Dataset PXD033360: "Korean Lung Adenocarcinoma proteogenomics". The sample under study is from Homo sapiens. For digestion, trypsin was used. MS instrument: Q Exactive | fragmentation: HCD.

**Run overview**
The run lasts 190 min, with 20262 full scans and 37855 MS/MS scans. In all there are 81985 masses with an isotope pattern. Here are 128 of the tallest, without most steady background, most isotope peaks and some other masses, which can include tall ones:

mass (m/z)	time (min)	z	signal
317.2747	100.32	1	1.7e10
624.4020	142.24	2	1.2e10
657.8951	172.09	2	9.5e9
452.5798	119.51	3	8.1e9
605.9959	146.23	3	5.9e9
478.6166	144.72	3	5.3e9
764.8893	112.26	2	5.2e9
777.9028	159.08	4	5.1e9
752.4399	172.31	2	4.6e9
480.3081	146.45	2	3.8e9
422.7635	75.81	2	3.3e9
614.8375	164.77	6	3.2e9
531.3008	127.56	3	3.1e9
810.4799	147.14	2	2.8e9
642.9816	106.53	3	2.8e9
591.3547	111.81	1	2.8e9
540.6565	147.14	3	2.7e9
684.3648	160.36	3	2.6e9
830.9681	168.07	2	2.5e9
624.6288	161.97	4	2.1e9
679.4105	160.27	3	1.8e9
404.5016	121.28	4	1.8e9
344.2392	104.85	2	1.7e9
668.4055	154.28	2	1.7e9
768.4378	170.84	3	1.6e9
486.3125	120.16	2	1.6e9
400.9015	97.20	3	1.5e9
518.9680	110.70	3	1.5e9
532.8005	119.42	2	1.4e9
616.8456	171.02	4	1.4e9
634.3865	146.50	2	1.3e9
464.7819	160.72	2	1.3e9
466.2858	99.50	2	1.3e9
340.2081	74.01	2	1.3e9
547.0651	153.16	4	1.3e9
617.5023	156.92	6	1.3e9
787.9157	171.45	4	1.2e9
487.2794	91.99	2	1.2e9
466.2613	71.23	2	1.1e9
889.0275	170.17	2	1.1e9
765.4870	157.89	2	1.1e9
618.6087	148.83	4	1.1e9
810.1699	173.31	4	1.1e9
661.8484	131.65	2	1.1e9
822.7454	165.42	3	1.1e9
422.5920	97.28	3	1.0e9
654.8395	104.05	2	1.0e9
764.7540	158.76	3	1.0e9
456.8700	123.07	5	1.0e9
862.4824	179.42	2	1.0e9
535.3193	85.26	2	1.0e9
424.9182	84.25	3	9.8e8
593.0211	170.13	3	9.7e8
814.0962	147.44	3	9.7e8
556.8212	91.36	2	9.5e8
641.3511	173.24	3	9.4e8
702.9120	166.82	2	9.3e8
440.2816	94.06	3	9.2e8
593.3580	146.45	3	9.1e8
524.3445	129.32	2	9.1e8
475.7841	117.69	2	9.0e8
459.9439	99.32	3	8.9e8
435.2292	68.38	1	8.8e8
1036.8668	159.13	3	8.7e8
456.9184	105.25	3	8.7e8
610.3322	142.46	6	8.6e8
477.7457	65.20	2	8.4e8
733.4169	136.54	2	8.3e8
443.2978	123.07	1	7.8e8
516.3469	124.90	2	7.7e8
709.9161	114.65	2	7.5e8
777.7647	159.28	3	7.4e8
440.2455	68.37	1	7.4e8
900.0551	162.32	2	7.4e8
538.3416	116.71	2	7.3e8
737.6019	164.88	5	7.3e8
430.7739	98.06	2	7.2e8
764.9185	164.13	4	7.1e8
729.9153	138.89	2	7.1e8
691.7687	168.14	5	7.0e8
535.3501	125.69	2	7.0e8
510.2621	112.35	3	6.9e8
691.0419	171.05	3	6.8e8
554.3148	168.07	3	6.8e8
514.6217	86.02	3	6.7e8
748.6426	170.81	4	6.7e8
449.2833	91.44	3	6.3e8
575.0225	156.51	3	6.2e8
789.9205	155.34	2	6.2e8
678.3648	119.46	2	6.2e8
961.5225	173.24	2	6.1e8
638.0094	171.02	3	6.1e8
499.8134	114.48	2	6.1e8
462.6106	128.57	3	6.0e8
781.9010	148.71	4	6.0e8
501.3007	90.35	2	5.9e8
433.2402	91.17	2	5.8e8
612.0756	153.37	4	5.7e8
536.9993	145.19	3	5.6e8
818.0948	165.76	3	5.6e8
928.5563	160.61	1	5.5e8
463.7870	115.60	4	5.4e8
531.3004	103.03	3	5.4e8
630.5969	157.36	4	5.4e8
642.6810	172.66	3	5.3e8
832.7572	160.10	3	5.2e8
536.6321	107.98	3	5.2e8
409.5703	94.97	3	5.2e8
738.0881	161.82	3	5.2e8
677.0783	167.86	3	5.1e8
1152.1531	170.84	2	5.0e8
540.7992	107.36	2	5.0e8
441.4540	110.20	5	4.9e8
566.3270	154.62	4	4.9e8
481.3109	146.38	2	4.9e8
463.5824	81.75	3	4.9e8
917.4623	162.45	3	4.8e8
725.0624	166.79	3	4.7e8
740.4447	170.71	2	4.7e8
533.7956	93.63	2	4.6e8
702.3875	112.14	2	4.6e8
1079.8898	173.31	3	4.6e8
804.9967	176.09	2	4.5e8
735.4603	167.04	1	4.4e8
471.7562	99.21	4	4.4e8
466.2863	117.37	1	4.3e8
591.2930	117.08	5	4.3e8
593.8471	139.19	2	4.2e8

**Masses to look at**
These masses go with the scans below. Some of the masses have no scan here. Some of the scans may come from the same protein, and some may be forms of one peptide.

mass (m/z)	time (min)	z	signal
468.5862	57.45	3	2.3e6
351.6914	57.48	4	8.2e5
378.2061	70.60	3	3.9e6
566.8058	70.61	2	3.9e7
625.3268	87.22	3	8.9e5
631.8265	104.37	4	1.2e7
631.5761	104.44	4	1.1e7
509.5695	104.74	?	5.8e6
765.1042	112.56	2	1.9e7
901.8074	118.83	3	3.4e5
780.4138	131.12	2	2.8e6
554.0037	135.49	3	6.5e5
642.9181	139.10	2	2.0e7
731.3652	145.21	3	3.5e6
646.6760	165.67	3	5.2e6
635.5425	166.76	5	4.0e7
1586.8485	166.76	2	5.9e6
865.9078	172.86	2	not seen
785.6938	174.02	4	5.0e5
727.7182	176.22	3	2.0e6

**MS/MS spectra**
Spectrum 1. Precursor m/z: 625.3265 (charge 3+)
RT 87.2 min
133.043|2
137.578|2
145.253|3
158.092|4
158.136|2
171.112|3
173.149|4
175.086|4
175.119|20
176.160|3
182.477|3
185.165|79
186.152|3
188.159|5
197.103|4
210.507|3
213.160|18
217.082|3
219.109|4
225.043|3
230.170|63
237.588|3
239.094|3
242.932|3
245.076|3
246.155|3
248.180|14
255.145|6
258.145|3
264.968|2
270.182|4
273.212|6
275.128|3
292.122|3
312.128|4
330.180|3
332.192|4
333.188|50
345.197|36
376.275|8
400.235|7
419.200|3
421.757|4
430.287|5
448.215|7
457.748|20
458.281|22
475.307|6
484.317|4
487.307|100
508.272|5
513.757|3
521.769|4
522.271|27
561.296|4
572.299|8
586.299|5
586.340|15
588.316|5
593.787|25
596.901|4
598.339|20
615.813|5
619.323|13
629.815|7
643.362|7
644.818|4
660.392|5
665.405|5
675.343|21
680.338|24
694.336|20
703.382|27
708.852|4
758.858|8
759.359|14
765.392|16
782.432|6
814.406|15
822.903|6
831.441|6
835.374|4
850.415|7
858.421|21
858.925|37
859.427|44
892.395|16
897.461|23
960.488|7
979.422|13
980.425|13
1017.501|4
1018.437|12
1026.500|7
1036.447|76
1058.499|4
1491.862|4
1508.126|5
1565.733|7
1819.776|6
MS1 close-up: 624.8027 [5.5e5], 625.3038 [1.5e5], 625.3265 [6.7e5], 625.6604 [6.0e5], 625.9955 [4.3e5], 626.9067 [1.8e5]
Peptide: [TMT6plex]-DLQGRDEQSEE[Dehydrated]K[TMT6plex]
Estimated confidence: probable, 90%
Protein: Myosin-9 (MYH9, P35579)
Peak labels:
- y1+, 376.275
- y2+, 487.307
- y4+, 703.382
- y5+, 831.441
- y6+, 960.488
- y9++, 644.818
- y10++, 708.852
- y11++, 765.392
- b1+, 345.197
- b2+, 458.281
- b3+, 586.340
- b4+, 643.362
- b5++, 400.235
- b6++, 457.748
- b7++, 522.271
- b8++, 586.299
- b9++, 629.815
- b10++, 694.336
- y3-H2O+, 598.339
- b5-NH3+, 782.432
- b6-NH3+, 897.461
- b7-NH3+, 1026.500
- b7-NH3++, 513.757
- a2+, 430.287
- p-H2O+++, 619.323
- tag ion, 230.170

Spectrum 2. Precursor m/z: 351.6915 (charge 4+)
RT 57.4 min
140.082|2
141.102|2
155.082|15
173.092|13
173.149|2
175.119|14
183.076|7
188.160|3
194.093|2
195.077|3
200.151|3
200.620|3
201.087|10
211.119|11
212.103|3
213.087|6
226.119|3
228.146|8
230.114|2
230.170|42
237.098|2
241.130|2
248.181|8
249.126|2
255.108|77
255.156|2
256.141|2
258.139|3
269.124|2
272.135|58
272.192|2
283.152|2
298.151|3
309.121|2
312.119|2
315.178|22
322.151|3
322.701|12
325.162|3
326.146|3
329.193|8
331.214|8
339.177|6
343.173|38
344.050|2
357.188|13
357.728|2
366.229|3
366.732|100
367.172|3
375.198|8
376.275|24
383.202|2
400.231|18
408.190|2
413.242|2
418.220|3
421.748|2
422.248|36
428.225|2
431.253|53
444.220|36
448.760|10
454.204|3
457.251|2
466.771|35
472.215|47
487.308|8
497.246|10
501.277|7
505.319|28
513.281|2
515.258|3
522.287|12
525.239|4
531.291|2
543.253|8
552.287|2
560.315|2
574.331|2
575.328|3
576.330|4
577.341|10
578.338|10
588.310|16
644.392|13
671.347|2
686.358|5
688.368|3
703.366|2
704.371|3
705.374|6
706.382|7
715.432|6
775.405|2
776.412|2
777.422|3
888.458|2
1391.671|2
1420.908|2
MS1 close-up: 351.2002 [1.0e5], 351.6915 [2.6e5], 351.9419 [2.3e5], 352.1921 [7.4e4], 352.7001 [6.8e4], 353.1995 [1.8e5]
Peptide: DRAEAEAREK[TMT6plex]
Estimated confidence: confident, 99%
Protein: Myosin-9 (MYH9, P35579) (or a close relative)
Peak labels:
- y1+, 376.275
- y2+, 505.319
- y3++, 331.214
- y4++, 366.732
- y5++, 431.253
- y6++, 466.771
- y7++, 531.291
- b2+, 272.135
- b3+, 343.173
- b4+, 472.215
- b5+, 543.253
- y2-H2O+, 487.308
- y3-NH3+, 644.392
- y3-NH3++, 322.701
- y4-NH3+, 715.432
- y4-H2O++, 357.728
- y5-H2O++, 422.248
- y7-H2O++, 522.287
- b2-NH3+, 255.108
- b3-H2O+, 325.162
- b3-NH3+, 326.146
- b4-H2O+, 454.204
- b5-H2O+, 525.239
- a3+, 315.178
- a4+, 444.220
- a5+, 515.258
- int. AE-CO, 173.092
- int. AE-H2O, 183.076
- int. RA-CO, 200.151
- int. AE, 201.087
- int. RA, 228.146
- int. RAE-H2O, 339.177
- int. RAE, 357.188
- int. RAEA, 428.225
- tag ion, 230.170

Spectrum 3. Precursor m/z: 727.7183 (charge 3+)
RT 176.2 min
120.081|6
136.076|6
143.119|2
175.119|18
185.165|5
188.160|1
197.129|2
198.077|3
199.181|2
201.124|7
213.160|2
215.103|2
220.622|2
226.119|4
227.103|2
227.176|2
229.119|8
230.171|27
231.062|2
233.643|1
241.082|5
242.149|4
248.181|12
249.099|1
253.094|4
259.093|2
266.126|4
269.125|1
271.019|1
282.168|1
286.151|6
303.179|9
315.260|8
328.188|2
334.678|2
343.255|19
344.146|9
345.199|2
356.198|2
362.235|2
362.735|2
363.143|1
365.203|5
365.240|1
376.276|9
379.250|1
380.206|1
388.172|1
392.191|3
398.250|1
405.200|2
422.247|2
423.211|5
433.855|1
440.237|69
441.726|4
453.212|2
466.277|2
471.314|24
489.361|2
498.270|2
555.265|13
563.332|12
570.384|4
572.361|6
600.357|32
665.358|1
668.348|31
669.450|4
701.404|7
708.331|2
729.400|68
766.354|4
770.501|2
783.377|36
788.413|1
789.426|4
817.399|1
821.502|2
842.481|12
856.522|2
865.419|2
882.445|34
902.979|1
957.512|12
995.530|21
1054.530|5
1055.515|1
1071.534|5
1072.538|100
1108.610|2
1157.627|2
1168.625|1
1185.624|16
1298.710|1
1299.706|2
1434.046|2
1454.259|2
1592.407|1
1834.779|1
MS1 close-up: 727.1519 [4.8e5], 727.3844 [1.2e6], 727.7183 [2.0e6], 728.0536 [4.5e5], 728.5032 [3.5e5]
Peptide: [TMT6plex]-LEEELDDLLVDLDHQR
Estimated confidence: probable, 90%
Protein: Myosin-9 (MYH9, P35579) (or a close relative)
Peak labels:
- y1+, 175.119
- y2+, 303.179
- y3+, 440.237
- y3++, 220.622
- y4+, 555.265
- y5+, 668.348
- y5++, 334.678
- y6+, 783.377
- y6++, 392.191
- y7+, 882.445
- y7++, 441.726
- y8+, 995.530
- y8++, 498.270
- y9+, 1108.610
- b1+, 343.255
- y2-NH3+, 286.151
- y3-NH3+, 423.211
- y6-NH3+, 766.354
- y7-NH3+, 865.419
- b7-H2O+, 1055.515
- a1+, 315.260
- int. LVD, 328.188
- int. LDD, 344.146
- tag ion, 230.171

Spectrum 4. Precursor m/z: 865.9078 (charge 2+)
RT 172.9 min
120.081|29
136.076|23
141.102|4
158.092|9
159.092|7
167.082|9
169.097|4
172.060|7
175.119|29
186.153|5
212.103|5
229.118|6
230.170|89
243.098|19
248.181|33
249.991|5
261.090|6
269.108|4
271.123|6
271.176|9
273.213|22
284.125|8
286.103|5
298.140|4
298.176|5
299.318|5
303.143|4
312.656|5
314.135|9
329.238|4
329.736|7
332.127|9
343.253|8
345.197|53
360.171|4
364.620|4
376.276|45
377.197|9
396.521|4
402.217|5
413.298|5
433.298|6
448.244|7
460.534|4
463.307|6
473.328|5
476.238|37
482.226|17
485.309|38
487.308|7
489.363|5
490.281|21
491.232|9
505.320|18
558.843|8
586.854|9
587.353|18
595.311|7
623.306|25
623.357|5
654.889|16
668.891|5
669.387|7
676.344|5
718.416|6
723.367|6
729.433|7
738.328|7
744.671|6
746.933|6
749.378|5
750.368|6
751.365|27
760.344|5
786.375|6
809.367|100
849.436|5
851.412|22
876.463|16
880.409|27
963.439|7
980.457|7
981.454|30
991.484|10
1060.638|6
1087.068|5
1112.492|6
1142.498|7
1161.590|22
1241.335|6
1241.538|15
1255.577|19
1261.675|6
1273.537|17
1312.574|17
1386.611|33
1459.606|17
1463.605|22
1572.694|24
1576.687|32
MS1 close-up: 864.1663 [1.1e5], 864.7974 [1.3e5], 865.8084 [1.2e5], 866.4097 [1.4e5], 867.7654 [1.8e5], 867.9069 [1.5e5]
Peptide: [TMT6plex]-DMFQETMEAMRI
Estimated confidence: confident, 99%
Protein: Myosin-9 (MYH9, P35579)
Peak labels:
- y4+, 490.281
- y6+, 750.368
- y7+, 851.412
- y8+, 980.457
- y10+, 1255.577
- y11+, 1386.611
- b1+, 345.197
- b2+, 476.238
- b3+, 623.306
- b4+, 751.365
- b5+, 880.409
- b6+, 981.454
- b7+, 1112.492
- b8+, 1241.538
- b9+, 1312.574
- y2-NH3+, 271.176
- y3-NH3+, 402.217
- b6-H2O+, 963.439
- a2+, 448.244
- a3+, 595.311
- a4+, 723.367
- int. MEA, 332.127
- immonium F, 120.081
- tag ion, 230.170

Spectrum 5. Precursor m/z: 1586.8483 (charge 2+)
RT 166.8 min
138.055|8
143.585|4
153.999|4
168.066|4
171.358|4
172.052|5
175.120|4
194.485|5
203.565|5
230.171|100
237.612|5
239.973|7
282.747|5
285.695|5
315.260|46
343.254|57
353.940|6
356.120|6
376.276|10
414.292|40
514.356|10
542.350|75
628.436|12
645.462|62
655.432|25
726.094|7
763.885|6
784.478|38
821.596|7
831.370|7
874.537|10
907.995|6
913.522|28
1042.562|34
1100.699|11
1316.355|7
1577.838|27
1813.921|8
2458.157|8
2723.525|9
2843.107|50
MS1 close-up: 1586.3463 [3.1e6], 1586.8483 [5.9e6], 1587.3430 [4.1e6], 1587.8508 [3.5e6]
Peptide: [TMT6plex]-IAQLEEELEEEQGNTELINDRLK[TMT6plex] selected as M+1
Estimated confidence: confident, 98%
Protein: Myosin-9 (MYH9, P35579)
Peak labels:
- y1+, 376.276
- y3+, 645.462
- y5+, 874.537
- y7+, 1100.699
- b1+, 343.254
- b2+, 414.292
- b3+, 542.350
- b4+, 655.432
- b5+, 784.478
- b6+, 913.522
- b7+, 1042.562
- y3-NH3+, 628.436
- a1+, 315.260
- a3+, 514.356
- p-NH3++, 1577.838
- tag ion, 230.171

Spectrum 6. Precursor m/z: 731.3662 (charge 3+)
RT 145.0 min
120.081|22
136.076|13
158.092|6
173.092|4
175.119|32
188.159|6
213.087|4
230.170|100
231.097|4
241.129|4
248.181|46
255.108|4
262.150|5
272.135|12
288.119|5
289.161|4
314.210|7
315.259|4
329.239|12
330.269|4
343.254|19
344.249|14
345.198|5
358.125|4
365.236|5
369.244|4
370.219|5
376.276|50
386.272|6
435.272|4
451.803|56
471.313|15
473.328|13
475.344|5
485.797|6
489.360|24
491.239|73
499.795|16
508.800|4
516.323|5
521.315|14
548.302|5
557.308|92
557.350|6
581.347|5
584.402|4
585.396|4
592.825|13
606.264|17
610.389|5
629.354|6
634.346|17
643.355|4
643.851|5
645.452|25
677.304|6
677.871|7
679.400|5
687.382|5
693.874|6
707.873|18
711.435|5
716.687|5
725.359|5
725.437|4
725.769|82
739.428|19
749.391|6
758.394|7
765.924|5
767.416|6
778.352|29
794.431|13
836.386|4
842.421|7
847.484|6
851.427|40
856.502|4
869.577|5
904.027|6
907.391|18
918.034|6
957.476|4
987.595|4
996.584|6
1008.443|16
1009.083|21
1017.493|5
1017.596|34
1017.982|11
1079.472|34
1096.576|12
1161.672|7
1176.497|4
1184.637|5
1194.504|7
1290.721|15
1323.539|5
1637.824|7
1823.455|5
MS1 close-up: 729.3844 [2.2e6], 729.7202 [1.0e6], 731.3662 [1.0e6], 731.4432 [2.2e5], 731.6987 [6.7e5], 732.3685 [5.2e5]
Peptide: [TMT6plex]-LQRELEDATETADAMNR
Estimated confidence: confident, 99%
Protein: Myosin-9 (MYH9, P35579)
Peak labels:
- y1+, 175.119
- y2+, 289.161
- y4+, 491.239
- y5+, 606.264
- y6+, 677.304
- y7+, 778.352
- y8+, 907.391
- y9+, 1008.443
- y10+, 1079.472
- y11+, 1194.504
- y12+, 1323.539
- b1+, 343.254
- b2+, 471.313
- b3++, 314.210
- b5++, 435.272
- b6++, 499.795
- b7++, 557.308
- b8+, 1184.637
- b8++, 592.825
- b9++, 643.355
- b10++, 707.873
- b11++, 758.394
- b13++, 851.427
- y1-NH3+, 158.092
- y2-NH3+, 272.135
- y11-H2O+, 1176.497
- b3-NH3+, 610.389
- b4-NH3+, 739.428
- b4-NH3++, 370.219
- b7-NH3+, 1096.576
- b7-H2O++, 548.302
- b9-H2O++, 634.346
- b11-H2O++, 749.391
- b13-H2O++, 842.421
- a1+, 315.259
- p-H2O+++, 725.359
- int. AT, 173.092
- int. TE-H2O, 213.087
- int. TE, 231.097
- int. DAT, 288.119
- tag ion, 230.170
- b9++ iso1, 643.851

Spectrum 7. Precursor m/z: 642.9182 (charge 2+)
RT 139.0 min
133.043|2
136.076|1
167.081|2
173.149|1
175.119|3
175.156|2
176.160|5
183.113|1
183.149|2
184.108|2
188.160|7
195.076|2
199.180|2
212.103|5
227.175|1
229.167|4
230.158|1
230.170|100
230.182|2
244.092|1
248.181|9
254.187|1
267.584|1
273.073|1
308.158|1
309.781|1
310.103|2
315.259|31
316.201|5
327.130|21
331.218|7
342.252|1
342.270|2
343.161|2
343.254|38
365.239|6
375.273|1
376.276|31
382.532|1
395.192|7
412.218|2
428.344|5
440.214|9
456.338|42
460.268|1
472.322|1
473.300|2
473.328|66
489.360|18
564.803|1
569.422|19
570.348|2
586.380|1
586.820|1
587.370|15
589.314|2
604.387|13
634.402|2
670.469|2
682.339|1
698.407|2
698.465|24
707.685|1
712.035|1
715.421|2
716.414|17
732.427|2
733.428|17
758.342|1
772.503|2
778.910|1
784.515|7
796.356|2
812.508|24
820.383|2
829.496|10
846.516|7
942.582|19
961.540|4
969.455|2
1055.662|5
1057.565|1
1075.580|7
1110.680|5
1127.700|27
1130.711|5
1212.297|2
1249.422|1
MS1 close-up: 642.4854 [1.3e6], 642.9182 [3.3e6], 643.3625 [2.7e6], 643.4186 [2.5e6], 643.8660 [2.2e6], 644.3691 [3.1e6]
Peptide: [TMT6plex]-LLLENPK[TMT6plex]
Estimated confidence: likely, 65%
Next best: [TMT6plex]-ILIENPK[TMT6plex] [unlikely, 35%]
The sequence fits with Ile and with Leu.
Protein: N-acetyltaurine hydrolase (PTER, Q96BW5) (or a close relative)
Peak labels for the first candidate:
- y1+, 376.276
- y2+, 473.328
- y3+, 587.370
- y4+, 716.414
- y5+, 829.496
- y6+, 942.582
- b1+, 343.254
- b2+, 456.338
- b3+, 569.422
- b4+, 698.465
- b5+, 812.508
- y3-NH3+, 570.348
- y4-H2O+, 698.407
- a1+, 315.259
- a2+, 428.344
- a4+, 670.469
- a5+, 784.515
- p-NH3++, 634.402
- int. NP-CO, 184.108
- int. LL-CO, 199.180
- int. NP, 212.103
- int. LL, 227.175
- int. EN, 244.092
- tag ion, 230.170

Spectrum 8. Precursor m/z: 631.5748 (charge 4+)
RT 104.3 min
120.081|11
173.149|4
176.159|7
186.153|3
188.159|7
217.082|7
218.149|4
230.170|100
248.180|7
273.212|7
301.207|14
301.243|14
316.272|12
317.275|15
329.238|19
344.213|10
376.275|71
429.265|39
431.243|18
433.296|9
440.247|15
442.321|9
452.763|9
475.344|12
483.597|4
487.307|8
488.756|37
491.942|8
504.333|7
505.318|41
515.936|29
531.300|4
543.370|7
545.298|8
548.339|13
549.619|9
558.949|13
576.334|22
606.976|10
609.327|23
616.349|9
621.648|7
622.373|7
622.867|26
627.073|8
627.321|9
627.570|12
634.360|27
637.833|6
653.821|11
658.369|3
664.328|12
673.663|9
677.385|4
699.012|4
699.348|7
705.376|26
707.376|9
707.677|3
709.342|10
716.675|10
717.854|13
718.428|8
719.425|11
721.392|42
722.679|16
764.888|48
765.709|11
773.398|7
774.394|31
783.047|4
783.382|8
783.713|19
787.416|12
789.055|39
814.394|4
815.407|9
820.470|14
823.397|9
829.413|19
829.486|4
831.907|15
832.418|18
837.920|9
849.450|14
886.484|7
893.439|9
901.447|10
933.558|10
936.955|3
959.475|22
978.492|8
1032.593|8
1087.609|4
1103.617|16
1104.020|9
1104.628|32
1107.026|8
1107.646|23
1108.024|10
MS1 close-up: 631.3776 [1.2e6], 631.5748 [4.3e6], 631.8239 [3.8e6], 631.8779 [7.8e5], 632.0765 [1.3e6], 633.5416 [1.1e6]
Peptide: [TMT6plex]-AQFERDLQGRDEQSEEK[TMT6plex]
Estimated confidence: confident, 99%
Protein: Myosin-9 (MYH9, P35579)
Peak labels:
- y1+, 376.275
- y2+, 505.318
- y3+, 634.360
- y4+, 721.392
- y5+, 849.450
- y6+, 978.492
- y9++, 653.821
- y10++, 717.854
- y11++, 774.394
- y12++, 831.907
- y13+++, 606.976
- y15+++, 699.012
- b1+, 301.207
- b2+, 429.265
- b3+, 576.334
- b4+, 705.376
- b5++, 431.243
- b6++, 488.756
- b7++, 545.298
- b8++, 609.327
- b9++, 637.833
- b11++, 773.398
- b11+++, 515.936
- b12++, 837.920
- b12+++, 558.949
- b15+++, 673.663
- b16+++, 716.675
- y2-H2O+, 487.307
- y3-H2O+, 616.349
- y5-NH3+, 832.418
- y10-NH3++, 709.342
- y12-NH3++, 823.397
- y13-NH3++, 901.447
- b6-NH3+, 959.475
- b10-NH3++, 707.376
- b11-NH3++, 764.888
- b12-NH3++, 829.413
- b13-NH3++, 893.439
- b14-NH3++, 936.955
- a1+, 273.212
- a3+, 548.339
- a4+, 677.385
- p-H2O++++, 627.073
- p-NH3++++, 627.321
- int. SE, 217.082
- immonium F, 120.081
- tag ion, 230.170
- p-NH3++++ iso1, 627.570
- y15+++ iso1, 699.348

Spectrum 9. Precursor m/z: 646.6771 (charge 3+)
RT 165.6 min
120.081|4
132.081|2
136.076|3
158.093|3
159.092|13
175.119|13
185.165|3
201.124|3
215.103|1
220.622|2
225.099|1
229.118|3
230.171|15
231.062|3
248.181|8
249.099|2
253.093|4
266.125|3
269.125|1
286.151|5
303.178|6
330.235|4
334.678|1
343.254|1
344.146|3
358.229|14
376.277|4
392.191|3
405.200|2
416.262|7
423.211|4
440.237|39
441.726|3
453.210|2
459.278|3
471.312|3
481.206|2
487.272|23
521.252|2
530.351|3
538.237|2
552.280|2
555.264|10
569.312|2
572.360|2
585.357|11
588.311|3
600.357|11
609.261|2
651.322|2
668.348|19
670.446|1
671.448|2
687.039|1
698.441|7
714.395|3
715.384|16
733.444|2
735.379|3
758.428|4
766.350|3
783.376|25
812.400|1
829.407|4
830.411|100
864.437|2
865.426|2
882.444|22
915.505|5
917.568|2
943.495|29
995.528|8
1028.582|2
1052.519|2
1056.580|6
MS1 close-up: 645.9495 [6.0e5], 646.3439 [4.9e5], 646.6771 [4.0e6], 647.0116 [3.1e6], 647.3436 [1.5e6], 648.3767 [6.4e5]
Peptide: [TMT6plex]-QELDDLLVDLDHQR
Estimated confidence: confident, 99%
Protein: Myosin-9 (MYH9, P35579)
Peak labels:
- y1+, 175.119
- y2+, 303.178
- y3+, 440.237
- y3++, 220.622
- y4+, 555.264
- y5+, 668.348
- y5++, 334.678
- y6+, 783.376
- y6++, 392.191
- y7+, 882.444
- y7++, 441.726
- y8+, 995.528
- b1+, 358.229
- b2+, 487.272
- b3+, 600.357
- b4+, 715.384
- b5+, 830.411
- b6+, 943.495
- b7+, 1056.580
- y1-NH3+, 158.093
- y2-NH3+, 286.151
- y3-NH3+, 423.211
- y4-NH3+, 538.237
- y5-NH3+, 651.322
- y6-NH3+, 766.350
- y7-H2O+, 864.437
- y7-NH3+, 865.426
- b5-H2O+, 812.400
- a1+, 330.235
- a2+, 459.278
- a3+, 572.360
- a6+, 915.505
- a7+, 1028.582
- int. LD-CO, 201.124
- int. VD, 215.103
- int. DH-CO, 225.099
- int. LD, 229.118
- int. DD, 231.062
- int. DH, 253.093
- int. HQ, 266.125
- int. LDD, 344.146
- int. DLDH, 481.206
- tag ion, 230.171

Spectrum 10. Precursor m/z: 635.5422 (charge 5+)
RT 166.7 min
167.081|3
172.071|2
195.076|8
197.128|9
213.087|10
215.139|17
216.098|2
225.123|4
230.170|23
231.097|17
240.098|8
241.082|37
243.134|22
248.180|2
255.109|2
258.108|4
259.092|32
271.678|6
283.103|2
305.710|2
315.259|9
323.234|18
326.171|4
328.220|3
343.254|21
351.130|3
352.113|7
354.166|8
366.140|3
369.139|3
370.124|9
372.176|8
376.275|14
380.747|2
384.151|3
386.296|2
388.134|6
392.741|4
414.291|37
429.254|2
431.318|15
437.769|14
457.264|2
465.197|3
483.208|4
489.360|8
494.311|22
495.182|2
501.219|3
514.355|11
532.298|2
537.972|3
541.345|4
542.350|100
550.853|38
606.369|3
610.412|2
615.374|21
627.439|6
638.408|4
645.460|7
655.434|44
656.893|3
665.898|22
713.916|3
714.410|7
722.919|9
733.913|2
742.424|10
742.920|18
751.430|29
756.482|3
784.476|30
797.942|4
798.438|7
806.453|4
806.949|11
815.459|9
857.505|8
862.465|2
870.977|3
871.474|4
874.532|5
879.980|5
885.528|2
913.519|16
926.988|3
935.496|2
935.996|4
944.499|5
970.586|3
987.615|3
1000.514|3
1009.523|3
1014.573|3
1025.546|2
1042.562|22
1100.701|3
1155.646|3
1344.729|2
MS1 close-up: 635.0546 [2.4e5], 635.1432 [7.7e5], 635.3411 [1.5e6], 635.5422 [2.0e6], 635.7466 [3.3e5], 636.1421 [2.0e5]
Peptide: [TMT6plex]-IAQLEEELEEEQGNTELINDRLK[TMT6plex] selected as M+2
Estimated confidence: confident, 99%
Protein: Myosin-9 (MYH9, P35579)
Peak labels:
- y1+, 376.275
- y2+, 489.360
- y3+, 645.460
- y3++, 323.234
- y4++, 380.747
- y5+, 874.532
- y5++, 437.769
- y6+, 987.615
- y6++, 494.311
- y7+, 1100.701
- y7++, 550.853
- y8++, 615.374
- y9++, 665.898
- y10++, 722.919
- y11++, 751.430
- y12++, 815.459
- y13++, 879.980
- y14++, 944.499
- b1+, 343.254
- b2+, 414.291
- b3+, 542.350
- b4+, 655.434
- b5+, 784.476
- b6+, 913.519
- b7+, 1042.562
- b8+, 1155.646
- y5-NH3+, 857.505
- y5-NH3++, 429.254
- y6-NH3+, 970.586
- y8-H2O++, 606.369
- y9-H2O++, 656.893
- y10-H2O++, 713.916
- y10-NH3++, 714.410
- y11-H2O++, 742.424
- y11-NH3++, 742.920
- y12-H2O++, 806.453
- y12-NH3++, 806.949
- y13-H2O++, 870.977
- y13-NH3++, 871.474
- y14-H2O++, 935.496
- y14-NH3++, 935.996
- y15-NH3++, 1000.514
- b4-NH3+, 638.408
- a1+, 315.259
- a2+, 386.296
- a3+, 514.355
- a4+, 627.439
- a5+, 756.482
- a6+, 885.528
- a7+, 1014.573
- int. GN, 172.071
- int. TE-H2O, 213.087
- int. LE-CO, 215.139
- int. NT, 216.098
- int. LE-H2O, 225.123
- int. TE, 231.097
- int. EQ-H2O, 240.098
- int. EE-H2O, 241.082
- int. LE, 243.134
- int. EQ, 258.108
- int. EE, 259.092
- int. LEE-H2O, 354.166
- int. EEE-H2O, 370.124
- int. LEE, 372.176
- int. EEE, 388.134
- int. TELI, 457.264
- int. LEEE, 501.219
- tag ion, 230.170

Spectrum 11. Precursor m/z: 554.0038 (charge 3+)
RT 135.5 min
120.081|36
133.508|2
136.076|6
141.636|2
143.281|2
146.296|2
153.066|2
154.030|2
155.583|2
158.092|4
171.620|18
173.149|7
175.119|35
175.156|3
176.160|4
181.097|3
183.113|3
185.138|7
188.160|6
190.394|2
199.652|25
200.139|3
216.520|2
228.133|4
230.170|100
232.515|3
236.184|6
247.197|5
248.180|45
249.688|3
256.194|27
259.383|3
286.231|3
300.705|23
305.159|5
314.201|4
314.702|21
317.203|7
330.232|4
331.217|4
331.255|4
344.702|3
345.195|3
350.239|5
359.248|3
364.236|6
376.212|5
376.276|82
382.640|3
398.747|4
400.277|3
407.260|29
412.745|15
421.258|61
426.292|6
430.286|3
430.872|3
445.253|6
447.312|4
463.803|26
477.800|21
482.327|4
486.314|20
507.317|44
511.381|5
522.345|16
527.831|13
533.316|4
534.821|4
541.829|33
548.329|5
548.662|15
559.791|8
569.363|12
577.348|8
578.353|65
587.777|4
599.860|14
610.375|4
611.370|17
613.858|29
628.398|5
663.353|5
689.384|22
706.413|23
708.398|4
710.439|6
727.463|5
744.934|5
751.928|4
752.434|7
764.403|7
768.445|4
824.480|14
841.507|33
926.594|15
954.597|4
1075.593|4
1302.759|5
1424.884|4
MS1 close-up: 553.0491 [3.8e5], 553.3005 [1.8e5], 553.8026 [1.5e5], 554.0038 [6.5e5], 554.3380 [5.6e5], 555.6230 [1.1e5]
Peptide: [TMT6plex]-RLEVNLQAMK[TMT6plex]
Estimated confidence: confident, 99%
Protein: Myosin-9 (MYH9, P35579)
Peak labels:
- y1+, 376.276
- y2+, 507.317
- y3+, 578.353
- y4+, 706.413
- b3+, 628.398
- b3++, 314.702
- b4+, 727.463
- b4++, 364.236
- b5+, 841.507
- b5++, 421.258
- b6+, 954.597
- b6++, 477.800
- b7++, 541.829
- b8++, 577.348
- y1-NH3+, 359.248
- y4-NH3+, 689.384
- y4-NH3++, 345.195
- b2-NH3+, 482.327
- b3-NH3+, 611.370
- b4-NH3+, 710.439
- b5-NH3+, 824.480
- b5-NH3++, 412.745
- b7-NH3++, 533.316
- a6+, 926.594
- p-NH3+++, 548.329
- int. NL-CO, 200.139
- int. NL, 228.133
- tag ion, 230.170

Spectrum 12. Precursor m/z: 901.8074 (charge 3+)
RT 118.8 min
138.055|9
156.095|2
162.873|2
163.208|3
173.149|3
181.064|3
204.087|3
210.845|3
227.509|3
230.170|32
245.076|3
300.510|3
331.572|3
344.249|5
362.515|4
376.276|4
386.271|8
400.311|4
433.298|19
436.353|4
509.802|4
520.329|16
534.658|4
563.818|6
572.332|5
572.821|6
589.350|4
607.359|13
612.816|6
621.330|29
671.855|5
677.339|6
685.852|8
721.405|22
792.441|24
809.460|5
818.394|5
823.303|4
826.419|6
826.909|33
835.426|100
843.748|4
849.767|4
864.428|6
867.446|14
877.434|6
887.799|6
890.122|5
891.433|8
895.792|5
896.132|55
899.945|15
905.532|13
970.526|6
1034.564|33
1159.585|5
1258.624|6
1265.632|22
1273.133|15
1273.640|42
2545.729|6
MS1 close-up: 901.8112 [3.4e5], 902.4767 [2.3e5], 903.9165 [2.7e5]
Peptide: [TMT6plex]-RQAQQERDELADEIANSSGK[TMT6plex]
Estimated confidence: confident, 99%
Protein: Myosin-9 (MYH9, P35579)
Peak labels:
- y1+, 376.276
- y2+, 433.298
- y3+, 520.329
- y4+, 607.359
- y5+, 721.405
- y6+, 792.441
- y7+, 905.532
- y8+, 1034.564
- y14++, 867.446
- y19++, 1159.585
- b1+, 386.271
- b6+, 970.526
- b7++, 563.818
- b8++, 621.330
- b9++, 685.852
- b12++, 835.426
- b13++, 899.945
- y4-H2O+, 589.350
- b8-NH3++, 612.816
- b9-NH3++, 677.339
- b12-H2O++, 826.419
- b12-NH3++, 826.909
- b13-NH3++, 891.433
- p-H2O+++, 895.792
- p-NH3+++, 896.132
- int. DE, 245.076
- tag ion, 230.170

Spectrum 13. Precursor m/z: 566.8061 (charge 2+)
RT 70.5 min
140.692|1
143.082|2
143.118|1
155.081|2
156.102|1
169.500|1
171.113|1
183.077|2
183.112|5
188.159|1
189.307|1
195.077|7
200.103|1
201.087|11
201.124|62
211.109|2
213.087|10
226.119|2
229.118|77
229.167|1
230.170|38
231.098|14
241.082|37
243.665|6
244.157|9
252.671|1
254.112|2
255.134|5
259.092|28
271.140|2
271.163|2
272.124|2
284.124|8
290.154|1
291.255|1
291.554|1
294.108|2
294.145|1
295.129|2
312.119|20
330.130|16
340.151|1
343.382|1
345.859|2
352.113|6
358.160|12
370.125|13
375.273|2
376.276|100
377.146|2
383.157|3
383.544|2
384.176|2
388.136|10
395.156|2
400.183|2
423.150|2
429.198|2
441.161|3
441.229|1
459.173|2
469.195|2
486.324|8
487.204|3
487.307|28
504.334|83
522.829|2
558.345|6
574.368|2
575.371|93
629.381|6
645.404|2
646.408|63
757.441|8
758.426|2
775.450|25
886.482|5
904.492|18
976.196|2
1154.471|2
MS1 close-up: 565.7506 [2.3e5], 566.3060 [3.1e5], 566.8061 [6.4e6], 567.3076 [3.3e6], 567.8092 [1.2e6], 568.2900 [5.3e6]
Peptide: VEEEAAQK[TMT6plex]
Estimated confidence: confident, 99%
Protein: Myosin-9 (MYH9, P35579)
Peak labels:
- y1+, 376.276
- y2+, 504.334
- y3+, 575.371
- y4+, 646.408
- y5+, 775.450
- y6+, 904.492
- b2+, 229.118
- b3+, 358.160
- b4+, 487.204
- y2-H2O+, 486.324
- y2-NH3+, 487.307
- y3-NH3+, 558.345
- y4-NH3+, 629.381
- y5-H2O+, 757.441
- y5-NH3+, 758.426
- y6-H2O+, 886.482
- b2-H2O+, 211.109
- b3-H2O+, 340.151
- b4-H2O+, 469.195
- a2+, 201.124
- int. AA, 143.082
- int. EA-H2O, 183.077
- int. AQ, 200.103
- int. EA, 201.087
- int. EE-CO, 231.098
- int. EE-H2O, 241.082
- int. EAA-H2O, 254.112
- int. EE, 259.092
- int. AAQ, 271.140
- int. EAA, 272.124
- int. EEA-H2O, 312.119
- int. EEA, 330.130
- int. EEE-H2O, 370.125
- int. EEE, 388.136
- int. EAAQ, 400.183
- int. EEEA, 459.173
- tag ion, 230.170

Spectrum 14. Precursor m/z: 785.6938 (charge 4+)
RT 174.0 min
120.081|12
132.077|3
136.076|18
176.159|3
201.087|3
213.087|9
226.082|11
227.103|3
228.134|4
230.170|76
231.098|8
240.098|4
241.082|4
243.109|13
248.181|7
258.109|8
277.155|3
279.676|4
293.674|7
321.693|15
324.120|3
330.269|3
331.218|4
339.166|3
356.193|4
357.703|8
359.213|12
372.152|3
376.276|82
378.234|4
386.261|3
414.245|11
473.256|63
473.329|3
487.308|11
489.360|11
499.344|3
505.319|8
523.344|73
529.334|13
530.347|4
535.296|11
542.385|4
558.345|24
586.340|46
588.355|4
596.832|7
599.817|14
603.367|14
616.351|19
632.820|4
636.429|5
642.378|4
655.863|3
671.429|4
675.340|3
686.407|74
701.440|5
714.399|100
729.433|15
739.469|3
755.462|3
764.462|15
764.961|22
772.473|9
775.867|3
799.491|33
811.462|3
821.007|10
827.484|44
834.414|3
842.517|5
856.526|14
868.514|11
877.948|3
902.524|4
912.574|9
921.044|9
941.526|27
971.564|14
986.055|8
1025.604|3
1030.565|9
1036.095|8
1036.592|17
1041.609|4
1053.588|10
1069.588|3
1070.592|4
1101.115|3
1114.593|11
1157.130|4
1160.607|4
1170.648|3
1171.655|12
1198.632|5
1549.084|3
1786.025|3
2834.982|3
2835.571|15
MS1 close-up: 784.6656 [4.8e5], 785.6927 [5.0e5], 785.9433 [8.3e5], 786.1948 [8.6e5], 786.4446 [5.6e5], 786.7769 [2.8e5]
Peptide: [TMT6plex]-ENLQLNQETEAIK[TMT6plex]EELLYFK[TMT6plex]
Estimated confidence: confident, 99%
Protein: N-acetyltaurine hydrolase (PTER, Q96BW5)
Peak labels:
- y1+, 376.276
- y2+, 523.344
- y3+, 686.407
- y4+, 799.491
- y5+, 912.574
- y6+, 1041.609
- y7+, 1170.648
- y8++, 764.462
- y9++, 821.007
- y10++, 856.526
- y11++, 921.044
- y12++, 971.564
- y13++, 1036.095
- y15++, 1157.130
- b1+, 359.213
- b2+, 473.256
- b3+, 586.340
- b4+, 714.399
- b5+, 827.484
- b6+, 941.526
- b7+, 1069.588
- b8+, 1198.632
- b15++, 1114.593
- y8-H2O++, 755.462
- a1+, 331.218
- a3+, 558.345
- int. EA, 201.087
- int. ET-H2O, 213.087
- int. NL, 228.134
- int. ET, 231.098
- int. QE-H2O, 240.098
- int. NQ, 243.109
- int. QE, 258.109
- int. LY, 277.155
- int. NLQ, 356.193
- int. NQE, 372.152
- int. K[TMT6plex]E, 487.308
- int. AIK[TMT6plex], 542.385
- int. K[TMT6plex]EE, 616.351
- int. EAIK[TMT6plex], 671.429
- int. IK[TMT6plex]EE, 729.433
- immonium F, 120.081
- immonium Y, 136.076
- tag ion, 230.170
- y8++ iso1, 764.961
- y13++ iso1, 1036.592
- b7+ iso1, 1070.592
Likely co-fragmented peptide: [TMT6plex]-WLPLEANPEVTNQFLK[TMT6plex]/3 at m/z 786.45, with y2+ 489.360, b2+ 529.334, y3+ 636.429, b4+ 739.469, b5+ 868.514, b7+ 1053.588

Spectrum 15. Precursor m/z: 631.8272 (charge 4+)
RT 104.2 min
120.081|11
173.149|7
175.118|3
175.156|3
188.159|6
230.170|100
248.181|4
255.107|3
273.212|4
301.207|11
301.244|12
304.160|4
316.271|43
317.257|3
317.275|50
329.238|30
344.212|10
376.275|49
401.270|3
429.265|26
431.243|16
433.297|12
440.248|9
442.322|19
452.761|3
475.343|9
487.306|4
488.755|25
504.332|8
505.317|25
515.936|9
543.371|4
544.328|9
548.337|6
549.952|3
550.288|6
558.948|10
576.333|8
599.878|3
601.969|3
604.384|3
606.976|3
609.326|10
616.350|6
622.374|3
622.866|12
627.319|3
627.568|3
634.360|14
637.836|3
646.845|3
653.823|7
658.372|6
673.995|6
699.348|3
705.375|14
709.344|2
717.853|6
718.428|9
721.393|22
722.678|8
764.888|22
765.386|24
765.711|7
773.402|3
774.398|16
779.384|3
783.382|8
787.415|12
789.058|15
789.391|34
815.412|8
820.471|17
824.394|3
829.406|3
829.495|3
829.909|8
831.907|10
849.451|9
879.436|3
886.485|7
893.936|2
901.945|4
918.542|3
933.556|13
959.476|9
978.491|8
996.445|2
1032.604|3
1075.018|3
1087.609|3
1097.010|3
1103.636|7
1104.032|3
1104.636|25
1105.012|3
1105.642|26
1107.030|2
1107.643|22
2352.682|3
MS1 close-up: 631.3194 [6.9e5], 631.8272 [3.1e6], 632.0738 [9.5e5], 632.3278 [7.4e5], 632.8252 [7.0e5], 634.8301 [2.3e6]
Peptide: [TMT6plex]-AQFERDLQGRDEQSEEK[TMT6plex] selected as M+1
Estimated confidence: confident, 99%
Protein: Myosin-9 (MYH9, P35579)
Peak labels:
- y1+, 376.275
- y2+, 505.317
- y3+, 634.360
- y4+, 721.393
- y5+, 849.451
- y6+, 978.491
- y9++, 653.823
- y10++, 717.853
- y11++, 774.398
- y12++, 831.907
- y13+++, 606.976
- b1+, 301.207
- b2+, 429.265
- b3+, 576.333
- b4+, 705.375
- b5++, 431.243
- b6++, 488.755
- b8++, 609.326
- b9++, 637.836
- b11++, 773.402
- b11+++, 515.936
- b12+++, 558.948
- b13++, 901.945
- y2-H2O+, 487.306
- y3-H2O+, 616.350
- y10-NH3++, 709.344
- y11-H2O++, 765.386
- b6-NH3+, 959.476
- b11-NH3++, 764.888
- b12-NH3++, 829.406
- a1+, 273.212
- a2+, 401.270
- a3+, 548.337
- p-NH3++++, 627.319
- immonium F, 120.081
- tag ion, 230.170
- p-NH3++++ iso1, 627.568
- b12-NH3++ iso1, 829.909

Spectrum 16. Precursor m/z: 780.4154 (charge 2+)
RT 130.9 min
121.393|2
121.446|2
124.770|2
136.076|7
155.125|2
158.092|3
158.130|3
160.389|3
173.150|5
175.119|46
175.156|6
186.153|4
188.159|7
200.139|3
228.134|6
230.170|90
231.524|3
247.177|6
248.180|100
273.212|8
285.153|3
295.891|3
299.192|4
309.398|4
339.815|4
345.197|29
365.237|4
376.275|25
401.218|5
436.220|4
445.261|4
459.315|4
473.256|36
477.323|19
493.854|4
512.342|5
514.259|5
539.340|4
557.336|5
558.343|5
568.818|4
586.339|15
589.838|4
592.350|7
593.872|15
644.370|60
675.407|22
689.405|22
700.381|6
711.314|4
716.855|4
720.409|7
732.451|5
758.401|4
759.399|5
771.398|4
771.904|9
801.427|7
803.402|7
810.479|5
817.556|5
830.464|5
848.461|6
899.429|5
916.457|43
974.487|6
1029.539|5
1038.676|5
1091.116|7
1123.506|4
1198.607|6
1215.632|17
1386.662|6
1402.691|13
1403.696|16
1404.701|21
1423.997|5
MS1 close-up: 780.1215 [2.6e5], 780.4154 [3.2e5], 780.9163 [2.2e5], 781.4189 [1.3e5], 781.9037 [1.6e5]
Peptide: [TMT6plex]-DQINTDLNLER
Estimated confidence: confident, 99%
Protein: Myosin-9 (MYH9, P35579)
Peak labels:
- y1+, 175.119
- y5+, 644.370
- y6+, 759.399
- y8+, 974.487
- y10+, 1215.632
- b1+, 345.197
- b2+, 473.256
- b3+, 586.339
- b4+, 700.381
- b5+, 801.427
- b6+, 916.457
- b7+, 1029.539
- y1-NH3+, 158.092
- y4-NH3+, 514.259
- y10-NH3+, 1198.607
- b6-NH3+, 899.429
- a2+, 445.261
- a3+, 558.343
- p-NH3++, 771.904
- tag ion, 230.170

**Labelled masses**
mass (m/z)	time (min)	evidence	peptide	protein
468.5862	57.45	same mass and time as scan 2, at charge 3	DRAEAEAREK[TMT6plex]	MYH9 (or a close relative)
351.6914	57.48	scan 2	DRAEAEAREK[TMT6plex]	MYH9 (or a close relative)
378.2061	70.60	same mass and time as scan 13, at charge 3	VEEEAAQK[TMT6plex]	MYH9
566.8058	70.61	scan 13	VEEEAAQK[TMT6plex]	MYH9
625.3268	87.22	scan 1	[TMT6plex]-DLQGRDEQSEE[Dehydrated]K[TMT6plex]	MYH9
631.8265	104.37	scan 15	[TMT6plex]-AQFERDLQGRDEQSEEK[TMT6plex] selected as M+1	MYH9
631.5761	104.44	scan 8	[TMT6plex]-AQFERDLQGRDEQSEEK[TMT6plex]	MYH9
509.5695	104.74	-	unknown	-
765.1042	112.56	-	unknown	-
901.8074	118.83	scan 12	[TMT6plex]-RQAQQERDELADEIANSSGK[TMT6plex]	MYH9
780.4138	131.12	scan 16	[TMT6plex]-DQINTDLNLER	MYH9
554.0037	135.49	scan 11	[TMT6plex]-RLEVNLQAMK[TMT6plex]	MYH9
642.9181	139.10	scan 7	[TMT6plex]-LLLENPK[TMT6plex] (I or L uncertain)	PTER (or a close relative)
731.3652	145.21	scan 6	[TMT6plex]-LQRELEDATETADAMNR	MYH9
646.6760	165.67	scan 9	[TMT6plex]-QELDDLLVDLDHQR	MYH9
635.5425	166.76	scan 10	[TMT6plex]-IAQLEEELEEEQGNTELINDRLK[TMT6plex] selected as M+2	MYH9
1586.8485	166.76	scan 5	[TMT6plex]-IAQLEEELEEEQGNTELINDRLK[TMT6plex] selected as M+1	MYH9
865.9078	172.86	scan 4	[TMT6plex]-DMFQETMEAMRI	MYH9
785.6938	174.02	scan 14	[TMT6plex]-ENLQLNQETEAIK[TMT6plex]EELLYFK[TMT6plex]	PTER
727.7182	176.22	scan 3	[TMT6plex]-LEEELDDLLVDLDHQR	MYH9 (or a close relative)

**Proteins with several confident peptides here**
- Scans 1, 2, 3, 4, 5, 6, 8, 9, 10, 11, 12, 13, 15 and 16: 12 peptides of Myosin-9 (MYH9, P35579). These scans cover residues 317-328, 1092-1099, 1418-1433, 1465-1474, 1557-1583, 1697-1716, 1731-1753, 1760-1770 and 1896-1912 of its 1960 residues. 2 of the peptides could also come from a close relative.
- Scans 7 and 14: 2 peptides of N-acetyltaurine hydrolase (PTER, Q96BW5). These scans cover residues 69-88 and 337-343 of its 349 residues. 1 of the peptides could also come from a close relative.